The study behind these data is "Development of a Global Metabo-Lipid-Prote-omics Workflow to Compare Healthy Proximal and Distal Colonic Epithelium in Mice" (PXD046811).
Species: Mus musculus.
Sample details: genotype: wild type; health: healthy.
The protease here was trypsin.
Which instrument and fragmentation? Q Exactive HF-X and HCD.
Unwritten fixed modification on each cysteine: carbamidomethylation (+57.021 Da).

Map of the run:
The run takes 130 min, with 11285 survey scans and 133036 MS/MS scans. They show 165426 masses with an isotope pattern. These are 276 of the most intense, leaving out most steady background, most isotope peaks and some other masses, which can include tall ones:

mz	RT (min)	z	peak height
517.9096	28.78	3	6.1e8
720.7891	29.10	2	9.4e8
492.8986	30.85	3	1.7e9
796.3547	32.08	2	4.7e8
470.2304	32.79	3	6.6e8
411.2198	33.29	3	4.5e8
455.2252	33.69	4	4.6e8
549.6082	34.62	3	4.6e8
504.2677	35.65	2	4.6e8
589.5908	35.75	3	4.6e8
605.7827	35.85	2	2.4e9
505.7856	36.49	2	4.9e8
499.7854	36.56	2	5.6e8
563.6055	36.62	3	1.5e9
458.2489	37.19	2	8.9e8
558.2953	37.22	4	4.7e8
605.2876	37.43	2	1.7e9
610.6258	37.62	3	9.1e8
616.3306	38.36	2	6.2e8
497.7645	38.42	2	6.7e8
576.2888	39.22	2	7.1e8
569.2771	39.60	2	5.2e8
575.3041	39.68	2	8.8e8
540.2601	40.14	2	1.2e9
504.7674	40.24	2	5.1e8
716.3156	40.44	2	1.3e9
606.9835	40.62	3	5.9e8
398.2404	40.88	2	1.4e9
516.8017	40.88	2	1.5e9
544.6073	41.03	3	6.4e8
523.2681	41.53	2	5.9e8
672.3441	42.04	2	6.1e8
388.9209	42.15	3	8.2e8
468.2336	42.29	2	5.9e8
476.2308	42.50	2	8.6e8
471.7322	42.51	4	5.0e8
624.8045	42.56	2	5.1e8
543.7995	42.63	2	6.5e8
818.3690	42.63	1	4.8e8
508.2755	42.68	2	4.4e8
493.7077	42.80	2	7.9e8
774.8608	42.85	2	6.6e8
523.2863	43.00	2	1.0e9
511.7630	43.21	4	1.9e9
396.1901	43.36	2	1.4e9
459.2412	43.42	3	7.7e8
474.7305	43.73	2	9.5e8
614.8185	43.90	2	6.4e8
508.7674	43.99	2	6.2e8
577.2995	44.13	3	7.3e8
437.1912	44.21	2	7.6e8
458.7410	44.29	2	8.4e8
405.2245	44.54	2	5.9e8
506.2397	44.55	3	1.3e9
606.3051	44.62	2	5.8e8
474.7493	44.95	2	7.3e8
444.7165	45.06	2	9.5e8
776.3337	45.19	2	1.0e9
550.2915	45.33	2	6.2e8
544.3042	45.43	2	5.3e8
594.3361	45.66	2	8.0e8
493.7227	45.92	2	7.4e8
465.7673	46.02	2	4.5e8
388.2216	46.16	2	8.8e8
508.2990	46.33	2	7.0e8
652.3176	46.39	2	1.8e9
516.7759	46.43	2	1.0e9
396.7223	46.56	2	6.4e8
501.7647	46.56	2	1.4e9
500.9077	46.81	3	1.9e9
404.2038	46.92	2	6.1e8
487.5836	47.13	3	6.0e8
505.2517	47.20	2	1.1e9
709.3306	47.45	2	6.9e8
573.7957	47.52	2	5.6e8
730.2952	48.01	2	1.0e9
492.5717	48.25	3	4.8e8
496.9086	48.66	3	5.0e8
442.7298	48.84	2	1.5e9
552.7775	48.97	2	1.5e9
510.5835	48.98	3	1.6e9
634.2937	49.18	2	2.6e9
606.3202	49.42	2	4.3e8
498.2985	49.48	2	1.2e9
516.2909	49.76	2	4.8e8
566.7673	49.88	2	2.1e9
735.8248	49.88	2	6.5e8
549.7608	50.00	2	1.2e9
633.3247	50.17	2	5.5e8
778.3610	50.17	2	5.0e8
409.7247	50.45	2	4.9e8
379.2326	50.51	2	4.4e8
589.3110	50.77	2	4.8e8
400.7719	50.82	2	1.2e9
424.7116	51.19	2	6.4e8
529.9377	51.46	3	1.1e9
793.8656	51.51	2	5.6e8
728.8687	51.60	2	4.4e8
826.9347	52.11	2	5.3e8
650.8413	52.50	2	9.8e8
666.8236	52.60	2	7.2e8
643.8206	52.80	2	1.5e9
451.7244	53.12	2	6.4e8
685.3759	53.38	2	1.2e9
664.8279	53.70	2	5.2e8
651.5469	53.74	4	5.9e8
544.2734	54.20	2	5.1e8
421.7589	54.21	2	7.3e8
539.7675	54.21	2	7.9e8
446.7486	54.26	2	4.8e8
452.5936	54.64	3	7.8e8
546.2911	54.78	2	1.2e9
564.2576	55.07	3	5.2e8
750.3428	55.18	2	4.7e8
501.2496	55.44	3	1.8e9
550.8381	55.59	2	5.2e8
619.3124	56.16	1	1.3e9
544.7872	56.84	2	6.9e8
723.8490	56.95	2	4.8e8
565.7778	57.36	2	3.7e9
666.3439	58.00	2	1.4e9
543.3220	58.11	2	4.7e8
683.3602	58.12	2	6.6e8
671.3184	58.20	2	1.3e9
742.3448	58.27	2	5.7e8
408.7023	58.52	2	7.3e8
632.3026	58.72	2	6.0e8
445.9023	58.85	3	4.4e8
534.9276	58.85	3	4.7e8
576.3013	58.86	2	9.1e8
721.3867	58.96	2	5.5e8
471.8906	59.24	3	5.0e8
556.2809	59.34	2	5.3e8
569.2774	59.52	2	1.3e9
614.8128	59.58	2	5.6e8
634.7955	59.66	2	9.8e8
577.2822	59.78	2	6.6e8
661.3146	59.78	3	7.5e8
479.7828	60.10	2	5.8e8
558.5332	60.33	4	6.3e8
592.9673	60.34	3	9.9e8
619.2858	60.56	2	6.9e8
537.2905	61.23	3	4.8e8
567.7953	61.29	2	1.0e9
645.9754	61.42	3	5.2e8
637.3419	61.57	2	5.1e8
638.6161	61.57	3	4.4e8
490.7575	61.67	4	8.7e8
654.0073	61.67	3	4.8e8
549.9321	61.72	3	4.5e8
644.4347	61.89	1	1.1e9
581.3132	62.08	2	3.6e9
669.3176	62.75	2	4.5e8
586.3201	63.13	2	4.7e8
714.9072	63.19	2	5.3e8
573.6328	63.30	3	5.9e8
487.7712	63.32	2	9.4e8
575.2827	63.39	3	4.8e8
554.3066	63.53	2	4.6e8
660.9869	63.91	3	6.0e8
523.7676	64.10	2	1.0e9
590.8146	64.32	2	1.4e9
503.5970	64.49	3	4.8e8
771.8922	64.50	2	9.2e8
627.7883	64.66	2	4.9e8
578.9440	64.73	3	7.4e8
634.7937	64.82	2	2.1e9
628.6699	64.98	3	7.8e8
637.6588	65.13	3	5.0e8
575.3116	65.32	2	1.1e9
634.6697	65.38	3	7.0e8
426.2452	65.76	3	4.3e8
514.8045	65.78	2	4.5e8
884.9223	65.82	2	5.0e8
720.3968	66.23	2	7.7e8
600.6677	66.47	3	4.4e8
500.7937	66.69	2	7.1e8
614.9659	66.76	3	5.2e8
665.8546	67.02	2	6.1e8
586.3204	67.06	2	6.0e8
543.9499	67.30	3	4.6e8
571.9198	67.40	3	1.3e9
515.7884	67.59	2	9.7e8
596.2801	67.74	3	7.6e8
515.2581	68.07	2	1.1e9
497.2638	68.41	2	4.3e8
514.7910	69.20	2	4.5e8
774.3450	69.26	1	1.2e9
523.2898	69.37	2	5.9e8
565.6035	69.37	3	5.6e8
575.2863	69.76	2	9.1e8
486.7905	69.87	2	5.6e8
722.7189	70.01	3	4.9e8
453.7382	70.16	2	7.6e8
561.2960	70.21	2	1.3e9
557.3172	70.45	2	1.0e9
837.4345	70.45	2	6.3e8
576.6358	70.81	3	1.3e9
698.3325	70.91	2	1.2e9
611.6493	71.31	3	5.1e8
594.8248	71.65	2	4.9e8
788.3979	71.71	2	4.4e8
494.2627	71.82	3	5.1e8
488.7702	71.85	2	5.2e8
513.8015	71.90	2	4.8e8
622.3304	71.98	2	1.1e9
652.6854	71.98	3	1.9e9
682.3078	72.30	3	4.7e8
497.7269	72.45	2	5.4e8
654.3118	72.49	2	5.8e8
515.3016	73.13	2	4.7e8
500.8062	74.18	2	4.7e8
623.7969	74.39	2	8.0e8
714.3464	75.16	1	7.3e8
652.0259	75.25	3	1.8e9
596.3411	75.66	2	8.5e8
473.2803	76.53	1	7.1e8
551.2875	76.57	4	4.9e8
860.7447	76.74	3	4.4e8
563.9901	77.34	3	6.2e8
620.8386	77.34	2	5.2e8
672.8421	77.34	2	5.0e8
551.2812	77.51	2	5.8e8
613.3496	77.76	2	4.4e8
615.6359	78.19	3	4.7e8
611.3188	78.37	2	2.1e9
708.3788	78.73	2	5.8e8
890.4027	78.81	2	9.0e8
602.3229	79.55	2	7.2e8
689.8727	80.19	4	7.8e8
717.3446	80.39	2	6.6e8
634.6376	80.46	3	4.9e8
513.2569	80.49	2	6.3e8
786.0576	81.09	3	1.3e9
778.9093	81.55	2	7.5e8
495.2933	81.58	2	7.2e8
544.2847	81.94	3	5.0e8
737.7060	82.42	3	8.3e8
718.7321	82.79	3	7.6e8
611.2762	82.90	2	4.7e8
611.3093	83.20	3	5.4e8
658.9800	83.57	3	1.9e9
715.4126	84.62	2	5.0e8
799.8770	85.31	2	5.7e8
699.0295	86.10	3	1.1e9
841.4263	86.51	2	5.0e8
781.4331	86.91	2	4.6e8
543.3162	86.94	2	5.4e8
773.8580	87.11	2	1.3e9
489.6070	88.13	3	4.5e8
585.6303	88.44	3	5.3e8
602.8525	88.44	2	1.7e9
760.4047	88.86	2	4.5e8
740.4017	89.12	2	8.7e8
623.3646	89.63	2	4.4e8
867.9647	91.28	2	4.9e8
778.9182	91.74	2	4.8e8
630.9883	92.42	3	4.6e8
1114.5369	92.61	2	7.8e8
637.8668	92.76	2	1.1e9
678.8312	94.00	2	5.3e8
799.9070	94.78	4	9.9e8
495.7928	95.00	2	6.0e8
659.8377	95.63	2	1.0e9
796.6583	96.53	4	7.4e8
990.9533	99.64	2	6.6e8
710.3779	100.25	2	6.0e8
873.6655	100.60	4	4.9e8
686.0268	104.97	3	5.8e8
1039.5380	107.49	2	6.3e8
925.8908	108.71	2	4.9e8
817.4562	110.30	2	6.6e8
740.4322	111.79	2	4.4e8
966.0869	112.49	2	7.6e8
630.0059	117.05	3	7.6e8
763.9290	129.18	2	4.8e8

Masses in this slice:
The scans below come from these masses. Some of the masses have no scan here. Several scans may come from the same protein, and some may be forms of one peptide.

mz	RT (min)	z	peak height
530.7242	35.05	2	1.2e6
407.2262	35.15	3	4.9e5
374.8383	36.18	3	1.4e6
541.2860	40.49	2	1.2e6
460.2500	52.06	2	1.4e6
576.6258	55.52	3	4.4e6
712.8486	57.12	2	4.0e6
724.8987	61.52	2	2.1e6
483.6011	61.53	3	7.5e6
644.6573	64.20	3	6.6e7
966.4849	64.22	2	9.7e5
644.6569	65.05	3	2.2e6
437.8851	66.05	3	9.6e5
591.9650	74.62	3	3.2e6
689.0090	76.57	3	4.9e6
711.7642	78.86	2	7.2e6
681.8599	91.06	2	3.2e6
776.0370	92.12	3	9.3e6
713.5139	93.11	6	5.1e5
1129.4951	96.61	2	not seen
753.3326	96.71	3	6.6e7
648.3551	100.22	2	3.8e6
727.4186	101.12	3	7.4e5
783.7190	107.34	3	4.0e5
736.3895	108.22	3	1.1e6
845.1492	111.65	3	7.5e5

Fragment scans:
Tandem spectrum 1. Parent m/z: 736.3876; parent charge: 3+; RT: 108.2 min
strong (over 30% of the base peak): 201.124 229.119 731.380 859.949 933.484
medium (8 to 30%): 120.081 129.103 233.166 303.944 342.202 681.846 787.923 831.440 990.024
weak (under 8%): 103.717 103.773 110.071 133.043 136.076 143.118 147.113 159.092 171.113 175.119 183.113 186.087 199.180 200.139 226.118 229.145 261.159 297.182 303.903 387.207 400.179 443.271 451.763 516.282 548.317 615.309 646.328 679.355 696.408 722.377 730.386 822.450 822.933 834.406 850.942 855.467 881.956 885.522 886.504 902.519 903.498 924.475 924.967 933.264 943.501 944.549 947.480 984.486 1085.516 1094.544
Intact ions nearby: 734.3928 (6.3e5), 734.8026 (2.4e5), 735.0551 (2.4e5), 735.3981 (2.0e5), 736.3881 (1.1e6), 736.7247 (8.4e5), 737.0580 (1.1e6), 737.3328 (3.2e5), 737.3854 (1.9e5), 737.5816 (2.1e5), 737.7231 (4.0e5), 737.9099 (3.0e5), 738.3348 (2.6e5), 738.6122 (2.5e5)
Peak identities: 175.12 is y1; 548.32 is y4; 902.52 is y7; 451.76 is y7²⁺; 516.28 is y8²⁺; 646.33 is y10²⁺; 681.85 is y11²⁺; 731.38 is y12²⁺; 787.92 is y13²⁺; 831.44 is y14²⁺; 859.95 is y15²⁺; 933.48 is y16²⁺; 990.02 is y17²⁺; 229.12 is b2; 342.20 is b3; 722.38 is y12-H2O²⁺; 822.93 is y14-NH3²⁺; 850.94 is y15-H2O²⁺; 924.48 is y16-H2O²⁺; 924.97 is y16-NH3²⁺; 615.31 is b6-H2O; 201.12 is a2; 730.39 is precursor-H2O³⁺; 143.12 is VA-CO internal; 171.11 is VA internal; 233.17 is LF-CO internal; 261.16 is LF internal; 120.08 is immonium F; 136.08 is immonium Y
Suggested sequence: DLLFGSIVAMEEPTRPIYR
How sure: 0.99
Also possible: none found
From: Chondroitin sulfate proteoglycan 4 (Cspg4, Q8VHY0)

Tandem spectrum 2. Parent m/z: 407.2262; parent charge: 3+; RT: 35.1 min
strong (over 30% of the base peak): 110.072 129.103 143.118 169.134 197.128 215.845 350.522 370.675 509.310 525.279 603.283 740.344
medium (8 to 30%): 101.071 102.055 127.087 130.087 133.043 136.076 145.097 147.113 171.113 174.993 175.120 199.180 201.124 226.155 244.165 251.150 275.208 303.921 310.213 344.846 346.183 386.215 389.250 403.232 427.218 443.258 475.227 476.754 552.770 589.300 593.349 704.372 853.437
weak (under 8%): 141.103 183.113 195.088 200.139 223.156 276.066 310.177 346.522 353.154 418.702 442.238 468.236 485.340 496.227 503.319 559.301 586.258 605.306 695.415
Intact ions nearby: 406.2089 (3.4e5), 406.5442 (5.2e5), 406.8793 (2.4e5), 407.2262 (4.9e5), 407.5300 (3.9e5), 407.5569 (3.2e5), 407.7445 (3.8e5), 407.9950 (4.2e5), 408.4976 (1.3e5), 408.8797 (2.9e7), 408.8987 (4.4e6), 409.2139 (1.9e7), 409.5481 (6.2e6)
Peak identities: 175.12 is y1; 346.18 is y3; 475.23 is y4; 603.28 is y5; 740.34 is y6; 370.68 is y6²⁺; 853.44 is y7; 427.22 is y7²⁺; 476.75 is y8²⁺; 525.28 is y9²⁺; 350.52 is y9³⁺; 171.11 is b2; 586.26 is y5-NH3; 418.70 is y7-NH3²⁺; 468.24 is y8-NH3²⁺; 143.12 is a2; 310.21 is PVI internal; 704.37 is PVIHQE internal; 101.07 is immonium Q; 102.06 is immonium E; 110.07 is immonium H
Suggested sequence: AVPVIHQEGNR
How sure: 0.90
Also possible: none found
From: AH receptor-interacting protein (Aip, O08915)

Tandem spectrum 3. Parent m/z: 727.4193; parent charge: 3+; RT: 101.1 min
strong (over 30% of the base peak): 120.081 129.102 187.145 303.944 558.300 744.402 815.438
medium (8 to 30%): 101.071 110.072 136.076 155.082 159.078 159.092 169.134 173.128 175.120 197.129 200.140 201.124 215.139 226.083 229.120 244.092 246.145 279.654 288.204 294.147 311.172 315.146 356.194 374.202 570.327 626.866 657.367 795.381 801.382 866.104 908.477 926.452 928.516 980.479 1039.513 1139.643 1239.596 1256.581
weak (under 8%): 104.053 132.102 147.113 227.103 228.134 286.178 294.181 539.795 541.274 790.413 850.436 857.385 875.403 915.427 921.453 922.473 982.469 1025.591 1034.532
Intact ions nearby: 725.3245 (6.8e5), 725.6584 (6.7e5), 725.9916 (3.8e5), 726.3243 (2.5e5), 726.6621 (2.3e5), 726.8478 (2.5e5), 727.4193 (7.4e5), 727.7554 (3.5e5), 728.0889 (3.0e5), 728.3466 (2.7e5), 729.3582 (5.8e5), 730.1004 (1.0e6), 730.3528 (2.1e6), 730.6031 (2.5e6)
Peak identities: 175.12 is y1; 558.30 is y5; 279.65 is y5²⁺; 657.37 is y6; 744.40 is y7; 815.44 is y8; 928.52 is y9; 200.14 is b2; 1025.59 is b11; 1139.64 is b12; 570.33 is b12²⁺; 626.87 is b13²⁺; 541.27 is y5-NH3; 101.07 is immonium Q
Suggested sequence: AKITVAALDAANLLASVPASQR
How sure: 0.90
Also possible: none found
From: Chondroitin sulfate proteoglycan 4 (Cspg4, Q8VHY0)

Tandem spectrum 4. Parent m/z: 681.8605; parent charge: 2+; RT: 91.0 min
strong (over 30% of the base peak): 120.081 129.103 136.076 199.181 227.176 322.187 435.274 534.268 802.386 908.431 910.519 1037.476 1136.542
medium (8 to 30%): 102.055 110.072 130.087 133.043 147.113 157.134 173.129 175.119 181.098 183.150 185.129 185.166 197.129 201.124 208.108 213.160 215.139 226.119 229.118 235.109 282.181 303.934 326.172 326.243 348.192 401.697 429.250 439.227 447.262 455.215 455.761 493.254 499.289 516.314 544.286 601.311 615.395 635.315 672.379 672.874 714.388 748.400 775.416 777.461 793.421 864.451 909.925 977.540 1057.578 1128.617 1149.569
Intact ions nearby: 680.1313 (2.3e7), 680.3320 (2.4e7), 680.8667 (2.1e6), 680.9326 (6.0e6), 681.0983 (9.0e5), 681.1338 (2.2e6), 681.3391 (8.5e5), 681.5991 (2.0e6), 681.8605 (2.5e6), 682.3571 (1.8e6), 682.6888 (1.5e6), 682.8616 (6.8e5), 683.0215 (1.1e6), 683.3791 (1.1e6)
Peak identities: 175.12 is y1; 322.19 is y2; 534.27 is y4; 635.32 is y5; 748.40 is y6; 908.43 is y7; 1037.48 is y8; 1136.54 is y9; 227.18 is b2; 326.24 is b3; 199.18 is a2; 102.06 is immonium E; 120.08 is immonium F; 133.04 is immonium C(cam)
Suggested sequence: ILVECLTPDFR
How sure: 0.99
Also possible: none found
From: Lipoyl synthase, mitochondrial (Lias, Q99M04)
Probably co-isolated: VLSFIPPDGNFR (2+, m/z 681.37): 213.16 is b2; 447.26 is b4; 493.25 is y4; 802.39 is y7; 1149.57 is y10

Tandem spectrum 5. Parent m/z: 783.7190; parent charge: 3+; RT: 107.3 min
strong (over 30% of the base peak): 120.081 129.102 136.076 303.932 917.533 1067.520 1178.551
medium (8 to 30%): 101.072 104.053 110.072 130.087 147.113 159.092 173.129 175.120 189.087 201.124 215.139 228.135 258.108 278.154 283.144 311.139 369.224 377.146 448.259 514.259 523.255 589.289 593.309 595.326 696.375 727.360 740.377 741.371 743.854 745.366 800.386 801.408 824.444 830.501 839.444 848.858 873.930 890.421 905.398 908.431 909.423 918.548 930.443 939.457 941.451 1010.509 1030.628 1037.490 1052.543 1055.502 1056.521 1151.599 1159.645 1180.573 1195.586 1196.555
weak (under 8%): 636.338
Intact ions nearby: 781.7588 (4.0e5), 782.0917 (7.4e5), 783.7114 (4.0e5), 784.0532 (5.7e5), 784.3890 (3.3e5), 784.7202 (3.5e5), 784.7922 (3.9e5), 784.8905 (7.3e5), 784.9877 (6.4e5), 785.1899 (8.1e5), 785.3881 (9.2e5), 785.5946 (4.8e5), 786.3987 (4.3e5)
Peak identities: 147.11 is y1; 278.15 is y2; 448.26 is y4; 595.33 is y5; 824.44 is y7; 939.46 is y8; 1010.51 is y9; 1067.52 is y10; 1195.59 is y11; 745.37 is b6; 908.43 is b7; 1055.50 is b8; 129.10 is y1-H2O; 130.09 is y1-NH3; 1178.55 is y11-NH3; 589.29 is y11-H2O²⁺; 727.36 is b6-H2O; 890.42 is b7-H2O; 1037.49 is b8-H2O; 228.14 is VQ internal; 283.14 is FY-CO internal; 311.14 is FY internal; 101.07 is immonium Q; 104.05 is immonium M; 120.08 is immonium F; 136.08 is immonium Y; 159.09 is immonium W
Suggested sequence: EWKGPFYFVQGADTQFGLMK
How sure: 0.99
Also possible: none found
From: Serine/threonine-protein phosphatase CPPED1 (Cpped1, Q8BFS6)

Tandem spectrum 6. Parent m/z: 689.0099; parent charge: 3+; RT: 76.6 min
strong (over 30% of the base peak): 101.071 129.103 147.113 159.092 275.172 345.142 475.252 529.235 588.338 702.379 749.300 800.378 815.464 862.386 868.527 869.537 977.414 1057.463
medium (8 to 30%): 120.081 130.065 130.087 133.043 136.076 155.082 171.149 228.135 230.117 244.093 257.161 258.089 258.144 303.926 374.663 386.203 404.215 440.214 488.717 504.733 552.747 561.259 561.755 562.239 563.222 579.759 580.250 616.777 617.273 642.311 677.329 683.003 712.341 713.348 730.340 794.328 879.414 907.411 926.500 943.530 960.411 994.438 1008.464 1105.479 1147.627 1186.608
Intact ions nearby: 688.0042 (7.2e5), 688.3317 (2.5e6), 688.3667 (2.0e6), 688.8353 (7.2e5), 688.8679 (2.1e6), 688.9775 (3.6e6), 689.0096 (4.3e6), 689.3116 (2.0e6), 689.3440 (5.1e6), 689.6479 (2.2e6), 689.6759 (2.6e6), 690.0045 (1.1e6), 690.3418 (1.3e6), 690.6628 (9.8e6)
Peak identities: 147.11 is y1; 275.17 is y2; 404.22 is y3; 475.25 is y4; 588.34 is y5; 702.38 is y6; 815.46 is y7; 943.53 is y8; 1186.61 is y10; 580.25 is b5; 879.41 is b7; 440.21 is b7²⁺; 994.44 is b8; 561.76 is b9²⁺; 129.10 is y1-H2O; 130.09 is y1-NH3; 257.16 is y2-H2O; 258.14 is y2-NH3; 386.20 is y3-H2O; 926.50 is y8-NH3; 562.24 is b5-H2O; 563.22 is b5-NH3; 749.30 is b6-NH3; 374.66 is b6-H2O²⁺; 862.39 is b7-NH3; 977.41 is b8-NH3; 488.72 is b8-H2O²⁺; 1105.48 is b9-NH3; 552.75 is b9-H2O²⁺; 616.78 is b10-H2O²⁺; 617.27 is b10-NH3²⁺; 730.34 is b12-H2O²⁺; 101.07 is a1; 683.00 is precursor-H2O³⁺; 228.14 is LN internal; 244.09 is QD internal; 159.09 is immonium W
Suggested sequence: QAQDHWLDQQLNIAEQK
How sure: 0.99
Also possible: none found
From: Serine/threonine-protein phosphatase CPPED1 (Cpped1, Q8BFS6)
Probably co-isolated: GDKWFCITPCSAGYSTSK (3+, m/z 688.98): 642.31 is y6; 713.35 is y7; 794.33 is b6; 800.38 is y8; 907.41 is b7; 960.41 is y9; 1008.46 is b8; 1057.46 is y10

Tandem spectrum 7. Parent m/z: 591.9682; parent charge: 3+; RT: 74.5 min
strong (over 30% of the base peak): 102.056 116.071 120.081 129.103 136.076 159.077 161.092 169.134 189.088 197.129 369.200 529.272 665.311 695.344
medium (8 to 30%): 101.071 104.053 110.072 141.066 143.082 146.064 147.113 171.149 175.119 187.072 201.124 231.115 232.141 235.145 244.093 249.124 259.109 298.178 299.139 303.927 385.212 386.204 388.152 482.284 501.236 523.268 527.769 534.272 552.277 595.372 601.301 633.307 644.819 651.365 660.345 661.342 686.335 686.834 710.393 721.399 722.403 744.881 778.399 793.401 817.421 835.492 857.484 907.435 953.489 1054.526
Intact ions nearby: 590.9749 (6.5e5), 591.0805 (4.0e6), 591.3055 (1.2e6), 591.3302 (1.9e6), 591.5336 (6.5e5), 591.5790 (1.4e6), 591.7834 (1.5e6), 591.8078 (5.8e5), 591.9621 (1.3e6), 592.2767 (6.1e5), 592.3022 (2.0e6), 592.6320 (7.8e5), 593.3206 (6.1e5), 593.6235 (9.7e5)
Peak identities: 175.12 is y1; 232.14 is y2; 369.20 is y3; 482.28 is y4; 595.37 is y5; 710.39 is y6; 953.49 is y8; 1054.53 is y9; 527.77 is y9²⁺; 601.30 is y10²⁺; 644.82 is y11²⁺; 695.34 is y12²⁺; 744.88 is y13²⁺; 793.40 is y14²⁺; 529.27 is y14³⁺; 189.09 is b2; 385.21 is b4; 686.34 is y12-H2O²⁺; 686.83 is y12-NH3²⁺; 161.09 is a2; 298.18 is TPV internal; 102.06 is immonium E; 110.07 is immonium H; 120.08 is immonium F
Suggested sequence: STPVTSFTNEDLLHGR
How sure: 0.90
Also possible: none found
From: Chondroitin sulfate proteoglycan 4 (Cspg4, Q8VHY0)
Probably co-isolated: EFELMMQQK (2+, m/z 592.28): 147.11 is y1; 534.27 is y4; 665.31 is y5; 778.40 is y6; 907.44 is y7

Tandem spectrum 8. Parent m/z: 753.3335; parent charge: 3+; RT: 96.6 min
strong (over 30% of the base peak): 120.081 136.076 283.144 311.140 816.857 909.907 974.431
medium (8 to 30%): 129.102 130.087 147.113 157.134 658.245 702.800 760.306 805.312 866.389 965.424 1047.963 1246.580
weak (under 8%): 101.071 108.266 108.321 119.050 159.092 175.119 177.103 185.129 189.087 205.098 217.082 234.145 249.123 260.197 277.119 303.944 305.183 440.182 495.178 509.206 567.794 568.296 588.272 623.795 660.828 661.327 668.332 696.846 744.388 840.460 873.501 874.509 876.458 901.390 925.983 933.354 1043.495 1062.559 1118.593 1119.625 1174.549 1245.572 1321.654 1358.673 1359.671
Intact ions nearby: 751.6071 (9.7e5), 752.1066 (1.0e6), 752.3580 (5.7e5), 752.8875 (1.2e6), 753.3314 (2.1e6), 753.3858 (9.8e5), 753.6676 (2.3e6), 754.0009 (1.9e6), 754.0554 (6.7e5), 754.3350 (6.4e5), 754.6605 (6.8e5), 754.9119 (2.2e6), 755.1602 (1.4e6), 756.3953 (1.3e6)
Peak identities: 175.12 is y1; 495.18 is y3; 658.25 is y4; 805.31 is y5; 702.80 is y9²⁺; 816.86 is y11²⁺; 866.39 is y12²⁺; 909.91 is y13²⁺; 974.43 is y14²⁺; 1047.96 is y15²⁺; 311.14 is b2; 440.18 is b3; 901.39 is y13-NH3²⁺; 965.42 is y14-H2O²⁺; 509.21 is b4-H2O; 283.14 is a2; 189.09 is ES-CO internal; 217.08 is ES internal; 249.12 is FE-CO internal; 277.12 is FE internal; 101.07 is immonium Q; 120.08 is immonium F; 136.08 is immonium Y; 159.09 is immonium W
Suggested sequence: YFESVLDREWQFYCCR
How sure: 0.99
Also possible: none found
From: Dermatopontin (Dpt, Q9QZZ6)

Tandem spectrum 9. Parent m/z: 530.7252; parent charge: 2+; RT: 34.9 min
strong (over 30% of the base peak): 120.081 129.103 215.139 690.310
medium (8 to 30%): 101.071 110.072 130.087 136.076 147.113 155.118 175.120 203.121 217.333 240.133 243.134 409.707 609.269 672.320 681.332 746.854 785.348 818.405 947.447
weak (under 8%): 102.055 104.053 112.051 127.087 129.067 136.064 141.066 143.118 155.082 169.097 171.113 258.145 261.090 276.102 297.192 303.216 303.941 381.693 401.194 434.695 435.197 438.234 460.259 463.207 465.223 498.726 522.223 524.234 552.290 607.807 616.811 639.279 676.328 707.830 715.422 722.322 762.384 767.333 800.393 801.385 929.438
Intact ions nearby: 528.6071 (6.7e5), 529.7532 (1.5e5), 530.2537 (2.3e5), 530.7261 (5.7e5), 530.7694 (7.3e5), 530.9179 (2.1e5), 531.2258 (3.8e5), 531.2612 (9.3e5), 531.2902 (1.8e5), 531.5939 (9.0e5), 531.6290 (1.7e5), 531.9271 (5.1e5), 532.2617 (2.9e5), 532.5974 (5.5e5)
Peak identities: 147.11 is y1; 438.23 is y3; 785.35 is y5; 129.07 is b2; 276.10 is b3; 129.10 is y1-H2O; 130.09 is y1-NH3; 258.15 is y2-NH3; 639.28 is y4-NH3; 767.33 is y5-H2O; 101.07 is a2; 498.73 is precursor-CH4SO²⁺; 102.06 is immonium E; 104.05 is immonium M; 136.08 is immonium Y
Suggested sequence: AGM[Oxidation]EW[Dioxidation]YQK
How sure: 0.50
Also possible: none found
From: Dermatopontin (Dpt, Q9QZZ6), if the peptide is right

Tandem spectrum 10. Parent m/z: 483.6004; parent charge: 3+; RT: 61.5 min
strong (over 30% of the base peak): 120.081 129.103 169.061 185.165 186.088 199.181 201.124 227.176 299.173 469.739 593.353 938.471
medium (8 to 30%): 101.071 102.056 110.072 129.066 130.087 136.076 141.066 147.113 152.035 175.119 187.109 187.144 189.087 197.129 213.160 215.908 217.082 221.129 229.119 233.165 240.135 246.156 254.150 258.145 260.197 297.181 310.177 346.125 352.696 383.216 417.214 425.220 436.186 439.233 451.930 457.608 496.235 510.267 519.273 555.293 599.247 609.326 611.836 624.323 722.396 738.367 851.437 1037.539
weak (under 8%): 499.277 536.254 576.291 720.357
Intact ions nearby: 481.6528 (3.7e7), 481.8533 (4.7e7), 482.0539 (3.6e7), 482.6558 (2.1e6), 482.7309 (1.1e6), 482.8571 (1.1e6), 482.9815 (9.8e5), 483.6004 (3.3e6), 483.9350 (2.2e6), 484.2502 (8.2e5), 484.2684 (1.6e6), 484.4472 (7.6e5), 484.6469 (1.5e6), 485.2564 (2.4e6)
Peak identities: 175.12 is y1; 246.16 is y2; 383.22 is y3; 593.35 is y5; 297.18 is y5²⁺; 722.40 is y6; 851.44 is y7; 938.47 is y8; 469.74 is y8²⁺; 1037.54 is y9; 519.27 is y9²⁺; 186.09 is b2; 299.17 is b3; 352.70 is y6-H2O²⁺; 417.21 is y7-H2O²⁺; 510.27 is y9-H2O²⁺; 169.06 is b2-NH3; 185.17 is LV-CO internal; 187.11 is VS internal; 189.09 is SE-CO internal; 199.18 is LL-CO internal; 213.16 is LV internal; 217.08 is SE internal; 227.18 is LL internal; 346.13 is SEE internal; 101.07 is immonium Q; 102.06 is immonium E; 110.07 is immonium H
Suggested sequence: GQLLVSEEPLHAR
How sure: 0.99
Also possible: none found
From: Chondroitin sulfate proteoglycan 4 (Cspg4, Q8VHY0)

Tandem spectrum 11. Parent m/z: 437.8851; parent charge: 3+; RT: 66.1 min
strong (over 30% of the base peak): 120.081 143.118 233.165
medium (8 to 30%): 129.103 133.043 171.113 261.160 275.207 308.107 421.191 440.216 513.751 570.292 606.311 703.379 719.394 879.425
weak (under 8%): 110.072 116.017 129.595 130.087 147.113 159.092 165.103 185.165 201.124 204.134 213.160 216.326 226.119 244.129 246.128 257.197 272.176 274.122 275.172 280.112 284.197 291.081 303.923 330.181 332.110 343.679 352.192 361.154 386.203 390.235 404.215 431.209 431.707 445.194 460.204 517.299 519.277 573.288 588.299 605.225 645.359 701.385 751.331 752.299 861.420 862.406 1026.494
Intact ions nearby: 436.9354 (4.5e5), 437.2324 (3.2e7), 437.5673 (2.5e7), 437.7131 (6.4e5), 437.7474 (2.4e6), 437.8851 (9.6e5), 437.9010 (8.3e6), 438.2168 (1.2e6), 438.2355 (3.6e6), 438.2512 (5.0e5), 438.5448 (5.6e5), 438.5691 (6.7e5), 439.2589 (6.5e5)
Peak identities: 147.11 is y1; 519.28 is y5; 719.39 is y7; 879.43 is y8; 440.22 is y8²⁺; 1026.49 is y9; 513.75 is y9²⁺; 129.10 is y1-H2O; 130.09 is y1-NH3; 201.12 is y2-NH3; 701.39 is y7-H2O; 861.42 is y8-H2O; 862.41 is y8-NH3; 431.21 is y8-H2O²⁺; 431.71 is y8-NH3²⁺; 361.15 is CSL internal; 120.08 is immonium F; 133.04 is immonium C(cam); 159.09 is immonium W
Suggested sequence: VWFCSLDVSAK
How sure: 0.95
Also possible: none found
From: DNA damage-binding protein 2 (Ddb2, Q99J79)

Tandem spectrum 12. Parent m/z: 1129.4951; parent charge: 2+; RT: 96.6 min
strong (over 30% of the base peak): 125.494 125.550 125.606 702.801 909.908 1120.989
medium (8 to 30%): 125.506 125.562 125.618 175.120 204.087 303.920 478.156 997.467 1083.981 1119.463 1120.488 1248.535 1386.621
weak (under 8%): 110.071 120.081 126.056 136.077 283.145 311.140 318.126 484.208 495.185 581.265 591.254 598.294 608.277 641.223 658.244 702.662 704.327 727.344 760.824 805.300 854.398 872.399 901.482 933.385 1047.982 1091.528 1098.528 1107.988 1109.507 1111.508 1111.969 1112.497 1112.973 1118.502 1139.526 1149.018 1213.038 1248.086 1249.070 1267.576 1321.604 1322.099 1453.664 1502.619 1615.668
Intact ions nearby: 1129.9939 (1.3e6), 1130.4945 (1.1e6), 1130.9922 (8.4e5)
The same neutral mass as scan 8, in a different charge state and at about the same time. Shared peaks include that scan's b2, y1, y3, y4, y5, y9²⁺, y13²⁺ and y15²⁺.
Peak identities: 175.12 is y1; 495.19 is y3; 658.24 is y4; 805.30 is y5; 933.39 is y6; 1119.46 is y7; 702.80 is y9²⁺; 909.91 is y13²⁺; 1047.98 is y15²⁺; 311.14 is b2; 854.40 is b7; 1139.53 is b9; 1453.66 is b11; 727.34 is b11²⁺; 318.13 is y2-NH3; 478.16 is y3-NH3; 641.22 is y4-NH3; 1502.62 is y10-NH3; 1615.67 is y11-NH3; 608.28 is b5-H2O; 283.15 is a2; 1120.49 is precursor-H2O²⁺; 1120.99 is precursor-NH3²⁺; 591.25 is EWQF internal; 120.08 is immonium F; 136.08 is immonium Y
Suggested sequence: YFESVLDREWQFYCCR
How sure: 0.99
Also possible: none found
From: Dermatopontin (Dpt, Q9QZZ6)

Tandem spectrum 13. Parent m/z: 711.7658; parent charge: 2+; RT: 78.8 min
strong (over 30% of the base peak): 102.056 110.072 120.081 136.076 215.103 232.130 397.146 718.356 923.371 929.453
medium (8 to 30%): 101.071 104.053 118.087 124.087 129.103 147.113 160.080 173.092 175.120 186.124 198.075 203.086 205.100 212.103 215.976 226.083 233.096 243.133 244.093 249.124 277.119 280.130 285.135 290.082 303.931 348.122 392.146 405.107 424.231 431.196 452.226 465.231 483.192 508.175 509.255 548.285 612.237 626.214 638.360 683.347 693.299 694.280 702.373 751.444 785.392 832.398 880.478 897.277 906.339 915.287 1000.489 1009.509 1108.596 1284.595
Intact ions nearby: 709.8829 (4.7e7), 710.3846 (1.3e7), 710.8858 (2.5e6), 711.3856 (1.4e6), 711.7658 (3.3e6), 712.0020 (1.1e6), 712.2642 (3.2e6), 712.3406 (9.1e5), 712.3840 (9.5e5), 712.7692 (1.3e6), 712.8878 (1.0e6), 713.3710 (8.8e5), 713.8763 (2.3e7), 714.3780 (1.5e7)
Peak identities: 118.09 is y1; 232.13 is y2; 233.10 is b2; 348.12 is b3; 626.21 is b5; 915.29 is b7; 215.10 is y2-NH3; 897.28 is b7-H2O; 205.10 is a2; 405.11 is DCE internal; 102.06 is immonium E; 104.05 is immonium M; 120.08 is immonium F; 136.08 is immonium Y
Suggested sequence: MTDYDCEFENV
How sure: 0.99
Also possible: none found
From: Dermatopontin (Dpt, Q9QZZ6)
Probably co-isolated: MALDIEIATYRK (2+, m/z 712.39): 147.11 is y1; 203.09 is b2; 431.20 is b4; 638.36 is y5; 751.44 is y6; 1108.60 is y9

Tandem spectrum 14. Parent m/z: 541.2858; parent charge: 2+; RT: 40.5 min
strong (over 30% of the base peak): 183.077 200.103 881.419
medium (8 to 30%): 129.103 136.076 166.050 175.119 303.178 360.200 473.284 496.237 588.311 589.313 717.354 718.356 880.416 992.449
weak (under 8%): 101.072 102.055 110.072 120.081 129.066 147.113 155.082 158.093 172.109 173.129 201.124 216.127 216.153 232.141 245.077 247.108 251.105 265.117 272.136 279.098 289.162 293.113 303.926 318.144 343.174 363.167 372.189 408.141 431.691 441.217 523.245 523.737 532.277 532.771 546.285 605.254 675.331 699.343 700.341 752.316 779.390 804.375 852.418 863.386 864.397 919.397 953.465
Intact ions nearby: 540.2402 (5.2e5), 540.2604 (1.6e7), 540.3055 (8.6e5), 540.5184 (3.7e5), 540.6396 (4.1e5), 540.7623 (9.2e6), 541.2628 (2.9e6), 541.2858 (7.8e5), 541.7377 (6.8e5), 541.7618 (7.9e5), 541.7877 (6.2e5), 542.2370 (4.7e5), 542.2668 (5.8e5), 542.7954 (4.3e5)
Peak identities: 175.12 is y1; 303.18 is y2; 852.42 is y7; 953.47 is y8; 779.39 is b7; 158.09 is y1-NH3; 532.28 is precursor-H2O²⁺; 532.77 is precursor-NH3²⁺; 101.07 is immonium Q; 120.08 is immonium F
Suggested sequence: KTSSFLDQR
How sure: 0.90
Also possible: none found
From: Endothelin-converting enzyme 1 (Ece1, Q4PZA2)
Probably co-isolated: AQYEDIANR (2+, m/z 540.26): 200.10 is b2; 289.16 is y2; 360.20 is y3; 363.17 is b3; 473.28 is y4; 588.31 is y5; 717.35 is y6; 880.42 is y7

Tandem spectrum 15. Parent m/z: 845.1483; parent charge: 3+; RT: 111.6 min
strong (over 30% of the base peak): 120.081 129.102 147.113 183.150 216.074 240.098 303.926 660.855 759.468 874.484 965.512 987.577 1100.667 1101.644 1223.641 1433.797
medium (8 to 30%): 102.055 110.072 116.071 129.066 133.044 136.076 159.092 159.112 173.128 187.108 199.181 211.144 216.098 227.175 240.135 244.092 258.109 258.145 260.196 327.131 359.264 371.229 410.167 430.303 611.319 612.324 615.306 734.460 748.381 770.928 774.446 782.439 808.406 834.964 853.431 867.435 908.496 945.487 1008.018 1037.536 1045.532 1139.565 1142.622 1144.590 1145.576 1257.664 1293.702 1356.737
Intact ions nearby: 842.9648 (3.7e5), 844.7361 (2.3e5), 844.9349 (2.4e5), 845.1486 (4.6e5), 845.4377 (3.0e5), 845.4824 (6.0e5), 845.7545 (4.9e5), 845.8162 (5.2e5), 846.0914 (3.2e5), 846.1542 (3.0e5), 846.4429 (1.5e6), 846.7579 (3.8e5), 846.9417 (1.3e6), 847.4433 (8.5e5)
Peak identities: 147.11 is y1; 260.20 is y2; 359.26 is y3; 430.30 is y4; 759.47 is y7; 874.48 is y8; 987.58 is y9; 1100.67 is y10; 187.11 is b2; 258.15 is b3; 371.23 is b4; 734.46 is b7; 1223.64 is b11; 612.32 is b11²⁺; 660.86 is b12²⁺; 1433.80 is b13; 129.10 is y1-H2O; 240.14 is b3-H2O; 159.11 is a2; 183.15 is PI-CO internal; 199.18 is II-CO internal; 211.14 is PI internal; 227.18 is II internal; 110.07 is immonium H; 136.08 is immonium Y
Suggested sequence: VSAIILHPNYDPILLDTDIAVLK
How sure: 0.99
Also possible: none found
From: Inactive serine protease PAMR1 (Pamr1, Q8BU25)

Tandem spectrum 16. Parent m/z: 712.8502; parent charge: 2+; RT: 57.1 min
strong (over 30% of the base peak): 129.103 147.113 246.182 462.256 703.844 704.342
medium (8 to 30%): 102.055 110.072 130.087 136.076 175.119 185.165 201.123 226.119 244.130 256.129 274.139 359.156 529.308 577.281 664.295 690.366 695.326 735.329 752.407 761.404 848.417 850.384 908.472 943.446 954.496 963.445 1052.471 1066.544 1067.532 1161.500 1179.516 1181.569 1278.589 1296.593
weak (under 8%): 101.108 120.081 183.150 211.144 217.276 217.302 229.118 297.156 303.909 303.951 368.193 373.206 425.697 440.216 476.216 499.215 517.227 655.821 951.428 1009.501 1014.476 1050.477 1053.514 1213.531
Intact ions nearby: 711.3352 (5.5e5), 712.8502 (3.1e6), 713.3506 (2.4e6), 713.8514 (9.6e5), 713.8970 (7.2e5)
Peak identities: 147.11 is y1; 246.18 is y2; 462.26 is y4; 577.28 is y5; 690.37 is y6; 761.40 is y7; 908.47 is y8; 1066.54 is y10; 1181.57 is y11; 1296.59 is y12; 244.13 is b2; 359.16 is b3; 517.23 is b5; 664.30 is b6; 735.33 is b7; 848.42 is b8; 963.45 is b9; 1050.48 is b10; 1179.52 is b11; 1278.59 is b12; 129.10 is y1-H2O; 130.09 is y1-NH3; 226.12 is b2-H2O; 499.22 is b5-H2O; 1161.50 is b11-H2O; 101.11 is a1; 703.84 is precursor-H2O²⁺; 704.34 is precursor-NH3²⁺; 201.12 is LD-CO internal; 229.12 is LD internal; 102.06 is immonium E; 120.08 is immonium F
Suggested sequence: KDDGTFALDSEVK
How sure: 0.99
Also possible: none found
From: DEP domain-containing mTOR-interacting protein (Deptor, Q570Y9)

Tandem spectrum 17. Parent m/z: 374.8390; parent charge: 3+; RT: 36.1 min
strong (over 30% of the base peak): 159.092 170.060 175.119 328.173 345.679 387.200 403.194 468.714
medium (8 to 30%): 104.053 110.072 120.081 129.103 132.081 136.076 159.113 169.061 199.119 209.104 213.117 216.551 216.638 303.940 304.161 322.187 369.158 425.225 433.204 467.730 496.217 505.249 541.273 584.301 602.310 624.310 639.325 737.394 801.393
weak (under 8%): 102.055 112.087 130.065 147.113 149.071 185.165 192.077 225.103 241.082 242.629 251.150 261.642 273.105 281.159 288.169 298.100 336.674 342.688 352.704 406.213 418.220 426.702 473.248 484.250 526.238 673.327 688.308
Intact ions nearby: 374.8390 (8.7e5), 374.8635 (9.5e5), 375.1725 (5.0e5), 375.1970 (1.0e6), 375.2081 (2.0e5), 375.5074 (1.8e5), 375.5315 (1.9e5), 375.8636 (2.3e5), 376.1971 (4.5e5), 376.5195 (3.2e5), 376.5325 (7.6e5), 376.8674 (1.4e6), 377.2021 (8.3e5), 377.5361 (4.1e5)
Peak identities: 175.12 is y1; 216.64 is y3²⁺; 281.16 is y4²⁺; 345.68 is y5²⁺; 403.19 is y6²⁺; 468.71 is y7²⁺; 673.33 is y5-NH3; 336.67 is y5-H2O²⁺; 387.20 is ETR internal; 102.06 is immonium E; 104.05 is immonium M; 112.09 is immonium R-NH3; 159.09 is immonium W
Suggested sequence: WMDEETRR
How sure: 0.99
Also possible: none found
From: Endothelin-converting enzyme 1 (Ece1, Q4PZA2)

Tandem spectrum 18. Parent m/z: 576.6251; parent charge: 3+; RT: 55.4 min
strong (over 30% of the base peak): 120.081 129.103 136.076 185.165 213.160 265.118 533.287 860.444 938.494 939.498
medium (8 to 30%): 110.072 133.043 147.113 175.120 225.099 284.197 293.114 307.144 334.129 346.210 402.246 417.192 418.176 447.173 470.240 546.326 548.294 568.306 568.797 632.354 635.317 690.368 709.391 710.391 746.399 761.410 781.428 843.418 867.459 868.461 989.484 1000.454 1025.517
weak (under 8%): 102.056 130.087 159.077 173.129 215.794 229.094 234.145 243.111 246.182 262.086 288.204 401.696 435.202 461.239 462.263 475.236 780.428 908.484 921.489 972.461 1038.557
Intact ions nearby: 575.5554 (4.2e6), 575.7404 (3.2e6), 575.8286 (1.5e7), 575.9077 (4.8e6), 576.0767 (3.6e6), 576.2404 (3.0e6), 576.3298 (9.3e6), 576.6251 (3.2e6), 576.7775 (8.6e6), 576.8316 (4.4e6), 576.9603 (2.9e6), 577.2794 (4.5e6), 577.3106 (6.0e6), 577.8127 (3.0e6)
Against scan 16, this peptide measures about 303.17 Da heavier. The peaks in common include scan 16's y1, y2, y4, y6, y7 and y8.
Peak identities: 147.11 is y1; 246.18 is y2; 462.26 is y4; 690.37 is y6; 761.41 is y7; 908.48 is y8; 129.10 is y1-H2O; 130.09 is y1-NH3; 401.70 is b7-H2O²⁺; 475.24 is b8-H2O²⁺; 102.06 is immonium E; 120.08 is immonium F
Suggested sequence: FRKDDGTFALDSEVK
How sure: 0.90
Also possible: none found
From: DEP domain-containing mTOR-interacting protein (Deptor, Q570Y9)
Probably co-isolated: YENNVMNIR (2+, m/z 576.78): 175.12 is y1; 288.20 is y2; 293.11 is b2; 402.25 is y3; 533.29 is y4; 632.35 is y5; 746.40 is y6; 860.44 is y7; 989.48 is y8

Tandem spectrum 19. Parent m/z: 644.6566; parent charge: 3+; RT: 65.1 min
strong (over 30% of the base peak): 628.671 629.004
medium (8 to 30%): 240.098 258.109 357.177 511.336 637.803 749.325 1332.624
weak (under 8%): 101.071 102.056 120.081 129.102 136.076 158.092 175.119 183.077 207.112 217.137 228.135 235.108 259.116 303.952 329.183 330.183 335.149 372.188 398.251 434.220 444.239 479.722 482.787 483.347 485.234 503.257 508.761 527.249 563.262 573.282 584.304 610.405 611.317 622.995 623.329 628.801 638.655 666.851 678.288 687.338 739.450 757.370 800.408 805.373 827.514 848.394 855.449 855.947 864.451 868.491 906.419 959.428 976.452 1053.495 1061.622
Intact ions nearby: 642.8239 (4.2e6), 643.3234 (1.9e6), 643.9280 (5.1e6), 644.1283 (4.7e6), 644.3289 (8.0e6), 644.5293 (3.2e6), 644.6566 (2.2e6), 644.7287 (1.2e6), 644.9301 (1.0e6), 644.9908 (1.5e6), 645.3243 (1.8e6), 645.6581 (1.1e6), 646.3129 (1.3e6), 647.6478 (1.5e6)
Peak identities: 175.12 is y1; 827.51 is y8; 482.79 is y9²⁺; 1061.62 is y10; 800.41 is y14²⁺; 666.85 is y12-NH3²⁺; 101.07 is a1; 158.09 is a2; 638.66 is precursor-H2O³⁺; 120.08 is immonium F; 136.08 is immonium Y
Suggested sequence: QGFSYQCPHGQVVVAVR
How sure: 0.90
Also possible: none found
From: Dermatopontin (Dpt, Q9QZZ6)

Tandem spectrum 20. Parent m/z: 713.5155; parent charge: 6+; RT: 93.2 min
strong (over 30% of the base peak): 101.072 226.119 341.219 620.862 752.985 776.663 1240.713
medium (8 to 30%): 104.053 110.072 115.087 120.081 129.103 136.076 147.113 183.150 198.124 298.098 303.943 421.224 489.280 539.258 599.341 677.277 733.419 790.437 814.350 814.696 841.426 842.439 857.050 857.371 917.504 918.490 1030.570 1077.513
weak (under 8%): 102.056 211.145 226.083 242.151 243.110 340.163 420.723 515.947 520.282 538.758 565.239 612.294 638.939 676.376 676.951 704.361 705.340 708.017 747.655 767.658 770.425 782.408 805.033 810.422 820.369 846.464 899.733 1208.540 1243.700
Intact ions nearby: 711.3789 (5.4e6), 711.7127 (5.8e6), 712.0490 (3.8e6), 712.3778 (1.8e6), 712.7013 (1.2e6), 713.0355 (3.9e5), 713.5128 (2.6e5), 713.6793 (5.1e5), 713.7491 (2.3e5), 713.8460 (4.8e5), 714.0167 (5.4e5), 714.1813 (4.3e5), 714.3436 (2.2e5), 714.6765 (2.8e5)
Peak identities: 147.11 is y1; 520.28 is y4; 770.43 is y6; 917.50 is y7; 1030.57 is y8; 1240.71 is y10; 620.86 is y10²⁺; 733.42 is y12²⁺; 489.28 is y12³⁺; 790.44 is y13²⁺; 918.49 is y15²⁺; 298.10 is b2; 676.95 is b18³⁺; 752.99 is b20³⁺; 776.66 is b21³⁺; 814.35 is b22³⁺; 857.05 is b23³⁺; 899.73 is b24³⁺; 129.10 is y1-H2O; 676.38 is y11-NH3²⁺; 183.15 is PL-CO internal; 198.12 is PQ-CO internal; 211.15 is PL internal; 226.12 is PQ internal; 242.15 is LQ internal; 243.11 is QN internal; 340.16 is QNP internal; 101.07 is immonium Q; 102.06 is immonium E; 104.05 is immonium M; 110.07 is immonium H; 120.08 is immonium F
Suggested sequence: HCCGIAQMHEHSSLGHADLDALQQNPQPLIFHIEMLK
How sure: 0.90
Also possible: none found
From: AH receptor-interacting protein (Aip, O08915)

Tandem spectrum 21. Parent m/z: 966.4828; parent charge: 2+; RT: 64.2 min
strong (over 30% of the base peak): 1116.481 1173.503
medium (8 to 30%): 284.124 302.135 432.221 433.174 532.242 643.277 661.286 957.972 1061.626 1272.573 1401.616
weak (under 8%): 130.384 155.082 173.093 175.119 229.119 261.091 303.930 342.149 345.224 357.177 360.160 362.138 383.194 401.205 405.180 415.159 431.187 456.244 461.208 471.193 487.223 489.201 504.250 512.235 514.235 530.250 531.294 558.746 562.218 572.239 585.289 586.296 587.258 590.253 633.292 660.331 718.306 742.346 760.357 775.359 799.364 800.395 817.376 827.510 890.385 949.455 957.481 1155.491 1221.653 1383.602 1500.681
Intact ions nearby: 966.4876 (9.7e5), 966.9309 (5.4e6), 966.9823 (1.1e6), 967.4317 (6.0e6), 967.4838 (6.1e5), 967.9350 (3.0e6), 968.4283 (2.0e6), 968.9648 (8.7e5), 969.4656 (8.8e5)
Same neutral mass as scan 19, at another charge. The peaks in common include that scan's y1, y8 and y10.
Peak identities: 175.12 is y1; 345.22 is y3; 827.51 is y8; 1061.63 is y10; 1221.65 is y11; 957.48 is precursor-H2O²⁺; 957.97 is precursor-NH3²⁺
Suggested sequence: QGFSYQCPHGQVVVAVR
How sure: 0.90
Also possible: none found
From: Dermatopontin (Dpt, Q9QZZ6)

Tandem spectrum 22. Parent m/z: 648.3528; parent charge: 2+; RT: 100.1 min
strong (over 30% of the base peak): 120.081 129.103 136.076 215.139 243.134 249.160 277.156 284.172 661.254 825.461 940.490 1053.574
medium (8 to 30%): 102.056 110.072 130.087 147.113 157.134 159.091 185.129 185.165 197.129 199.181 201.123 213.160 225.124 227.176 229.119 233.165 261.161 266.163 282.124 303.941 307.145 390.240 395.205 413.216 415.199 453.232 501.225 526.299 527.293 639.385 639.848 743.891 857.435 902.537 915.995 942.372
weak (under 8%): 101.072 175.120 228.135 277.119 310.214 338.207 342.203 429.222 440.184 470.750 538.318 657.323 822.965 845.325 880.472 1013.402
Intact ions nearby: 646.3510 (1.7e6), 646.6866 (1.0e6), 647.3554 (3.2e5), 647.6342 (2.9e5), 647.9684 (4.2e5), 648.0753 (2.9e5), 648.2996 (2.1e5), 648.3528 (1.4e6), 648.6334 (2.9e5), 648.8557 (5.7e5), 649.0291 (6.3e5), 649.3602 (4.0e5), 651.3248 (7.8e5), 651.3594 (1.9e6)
Peak identities: 147.11 is y1; 284.17 is y2; 413.22 is y3; 526.30 is y4; 639.39 is y5; 825.46 is y6; 940.49 is y7; 470.75 is y7²⁺; 1053.57 is y8; 527.29 is y8²⁺; 243.13 is b2; 657.32 is b5; 129.10 is y1-H2O; 130.09 is y1-NH3; 266.16 is y2-H2O; 395.21 is y3-H2O; 225.12 is b2-H2O; 338.21 is b3-H2O; 453.23 is b4-H2O; 102.06 is a1; 215.14 is a2; 639.85 is precursor-NH3²⁺; 199.18 is LI-CO internal; 201.12 is ID-CO internal; 227.18 is LI internal; 229.12 is ID internal; 342.20 is LID internal; 415.20 is IDW internal; 110.07 is immonium H; 159.09 is immonium W
Suggested sequence: ELIDWLIEHK
How sure: 0.99
Also possible: none found
From: DEP domain-containing mTOR-interacting protein (Deptor, Q570Y9)

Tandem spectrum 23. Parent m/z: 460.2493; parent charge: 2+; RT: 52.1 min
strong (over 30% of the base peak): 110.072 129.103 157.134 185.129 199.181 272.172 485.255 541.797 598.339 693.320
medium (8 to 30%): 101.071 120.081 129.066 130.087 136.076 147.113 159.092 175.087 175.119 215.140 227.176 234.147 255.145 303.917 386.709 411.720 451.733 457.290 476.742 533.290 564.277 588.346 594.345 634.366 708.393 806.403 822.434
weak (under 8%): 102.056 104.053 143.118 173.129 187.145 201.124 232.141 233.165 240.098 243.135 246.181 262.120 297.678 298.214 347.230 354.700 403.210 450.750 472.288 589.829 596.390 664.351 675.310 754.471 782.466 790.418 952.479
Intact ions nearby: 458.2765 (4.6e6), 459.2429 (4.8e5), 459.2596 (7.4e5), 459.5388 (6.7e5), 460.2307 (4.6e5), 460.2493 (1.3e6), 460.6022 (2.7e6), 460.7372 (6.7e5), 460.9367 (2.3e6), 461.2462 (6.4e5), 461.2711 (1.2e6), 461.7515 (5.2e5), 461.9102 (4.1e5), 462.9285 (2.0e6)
Peak identities: 175.12 is y1; 272.17 is y2; 564.28 is y4; 693.32 is y5; 806.40 is y6; 227.18 is b2; 255.15 is y2-NH3; 675.31 is y5-H2O; 199.18 is a2; 451.73 is precursor-NH3²⁺; 102.06 is immonium E; 136.08 is immonium Y
Suggested sequence: LLEYEPR
How sure: 0.99
Also possible: none found
From: Vacuolar protein sorting-associated protein 16 homolog (Vps16, Q920Q4)
Probably co-isolated: AILIFNNHGKPR (3+, m/z 460.60): 185.13 is b2; 298.21 is b3; 457.29 is y4; 594.35 is y5; 708.39 is y6; 822.43 is y7

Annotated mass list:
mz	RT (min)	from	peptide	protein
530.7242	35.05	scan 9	AGM[Oxidation]EW[Dioxidation]YQK (uncertain)	Dpt, if the peptide is right
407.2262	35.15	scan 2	AVPVIHQEGNR	Aip
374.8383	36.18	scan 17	WMDEETRR	Ece1
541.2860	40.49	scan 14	KTSSFLDQR	Ece1
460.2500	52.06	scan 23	LLEYEPR	Vps16
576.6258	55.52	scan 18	FRKDDGTFALDSEVK	Deptor
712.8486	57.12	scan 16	KDDGTFALDSEVK	Deptor
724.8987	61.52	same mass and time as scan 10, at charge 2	GQLLVSEEPLHAR	Cspg4
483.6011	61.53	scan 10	GQLLVSEEPLHAR	Cspg4
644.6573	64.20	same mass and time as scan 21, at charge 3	QGFSYQCPHGQVVVAVR	Dpt
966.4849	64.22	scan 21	QGFSYQCPHGQVVVAVR	Dpt
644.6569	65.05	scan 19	QGFSYQCPHGQVVVAVR	Dpt
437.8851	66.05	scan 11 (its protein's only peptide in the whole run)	VWFCSLDVSAK	Ddb2 (rests on one peptide)
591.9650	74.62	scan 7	STPVTSFTNEDLLHGR	Cspg4
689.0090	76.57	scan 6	QAQDHWLDQQLNIAEQK	Cpped1
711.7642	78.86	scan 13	MTDYDCEFENV	Dpt
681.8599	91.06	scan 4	ILVECLTPDFR	Lias
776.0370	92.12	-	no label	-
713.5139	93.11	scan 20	HCCGIAQMHEHSSLGHADLDALQQNPQPLIFHIEMLK	Aip
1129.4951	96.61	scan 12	YFESVLDREWQFYCCR	Dpt
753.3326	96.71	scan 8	YFESVLDREWQFYCCR	Dpt
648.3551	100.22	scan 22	ELIDWLIEHK	Deptor
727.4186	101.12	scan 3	AKITVAALDAANLLASVPASQR	Cspg4
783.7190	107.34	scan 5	EWKGPFYFVQGADTQFGLMK	Cpped1
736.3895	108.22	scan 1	DLLFGSIVAMEEPTRPIYR	Cspg4
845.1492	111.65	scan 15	VSAIILHPNYDPILLDTDIAVLK	Pamr1

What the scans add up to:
- Scans 1, 3, 7 and 10: 4 peptides of Chondroitin sulfate proteoglycan 4 (Cspg4, Q8VHY0). These scans cover residues 959-974, 1067-1085, 1726-1747 and 1763-1775 of its 2327 residues.
- Scans 2 and 20: 2 peptides of AH receptor-interacting protein (Aip, O08915). These scans cover residues 120-156 and 178-188 of its 330 residues.
- Scans 5 and 6: 2 peptides of Serine/threonine-protein phosphatase CPPED1 (Cpped1, Q8BFS6). These scans cover residues 28-47 and 179-195 of its 312 residues.
- Scans 8, 12, 13, 19 and 21: 3 peptides of Dermatopontin (Dpt, Q9QZZ6). These scans cover residues 44-60, 119-134 and 191-201 of its 201 residues. Scan 9 may belong here too.
- Scans 14 and 17: 2 peptides of Endothelin-converting enzyme 1 (Ece1, Q4PZA2). These scans cover residues 400-408 and 483-490 of its 769 residues.
- Scans 16, 18 and 22: 3 peptides of DEP domain-containing mTOR-interacting protein (Deptor, Q570Y9). These scans cover residues 68-77 and 117-131 of its 409 residues.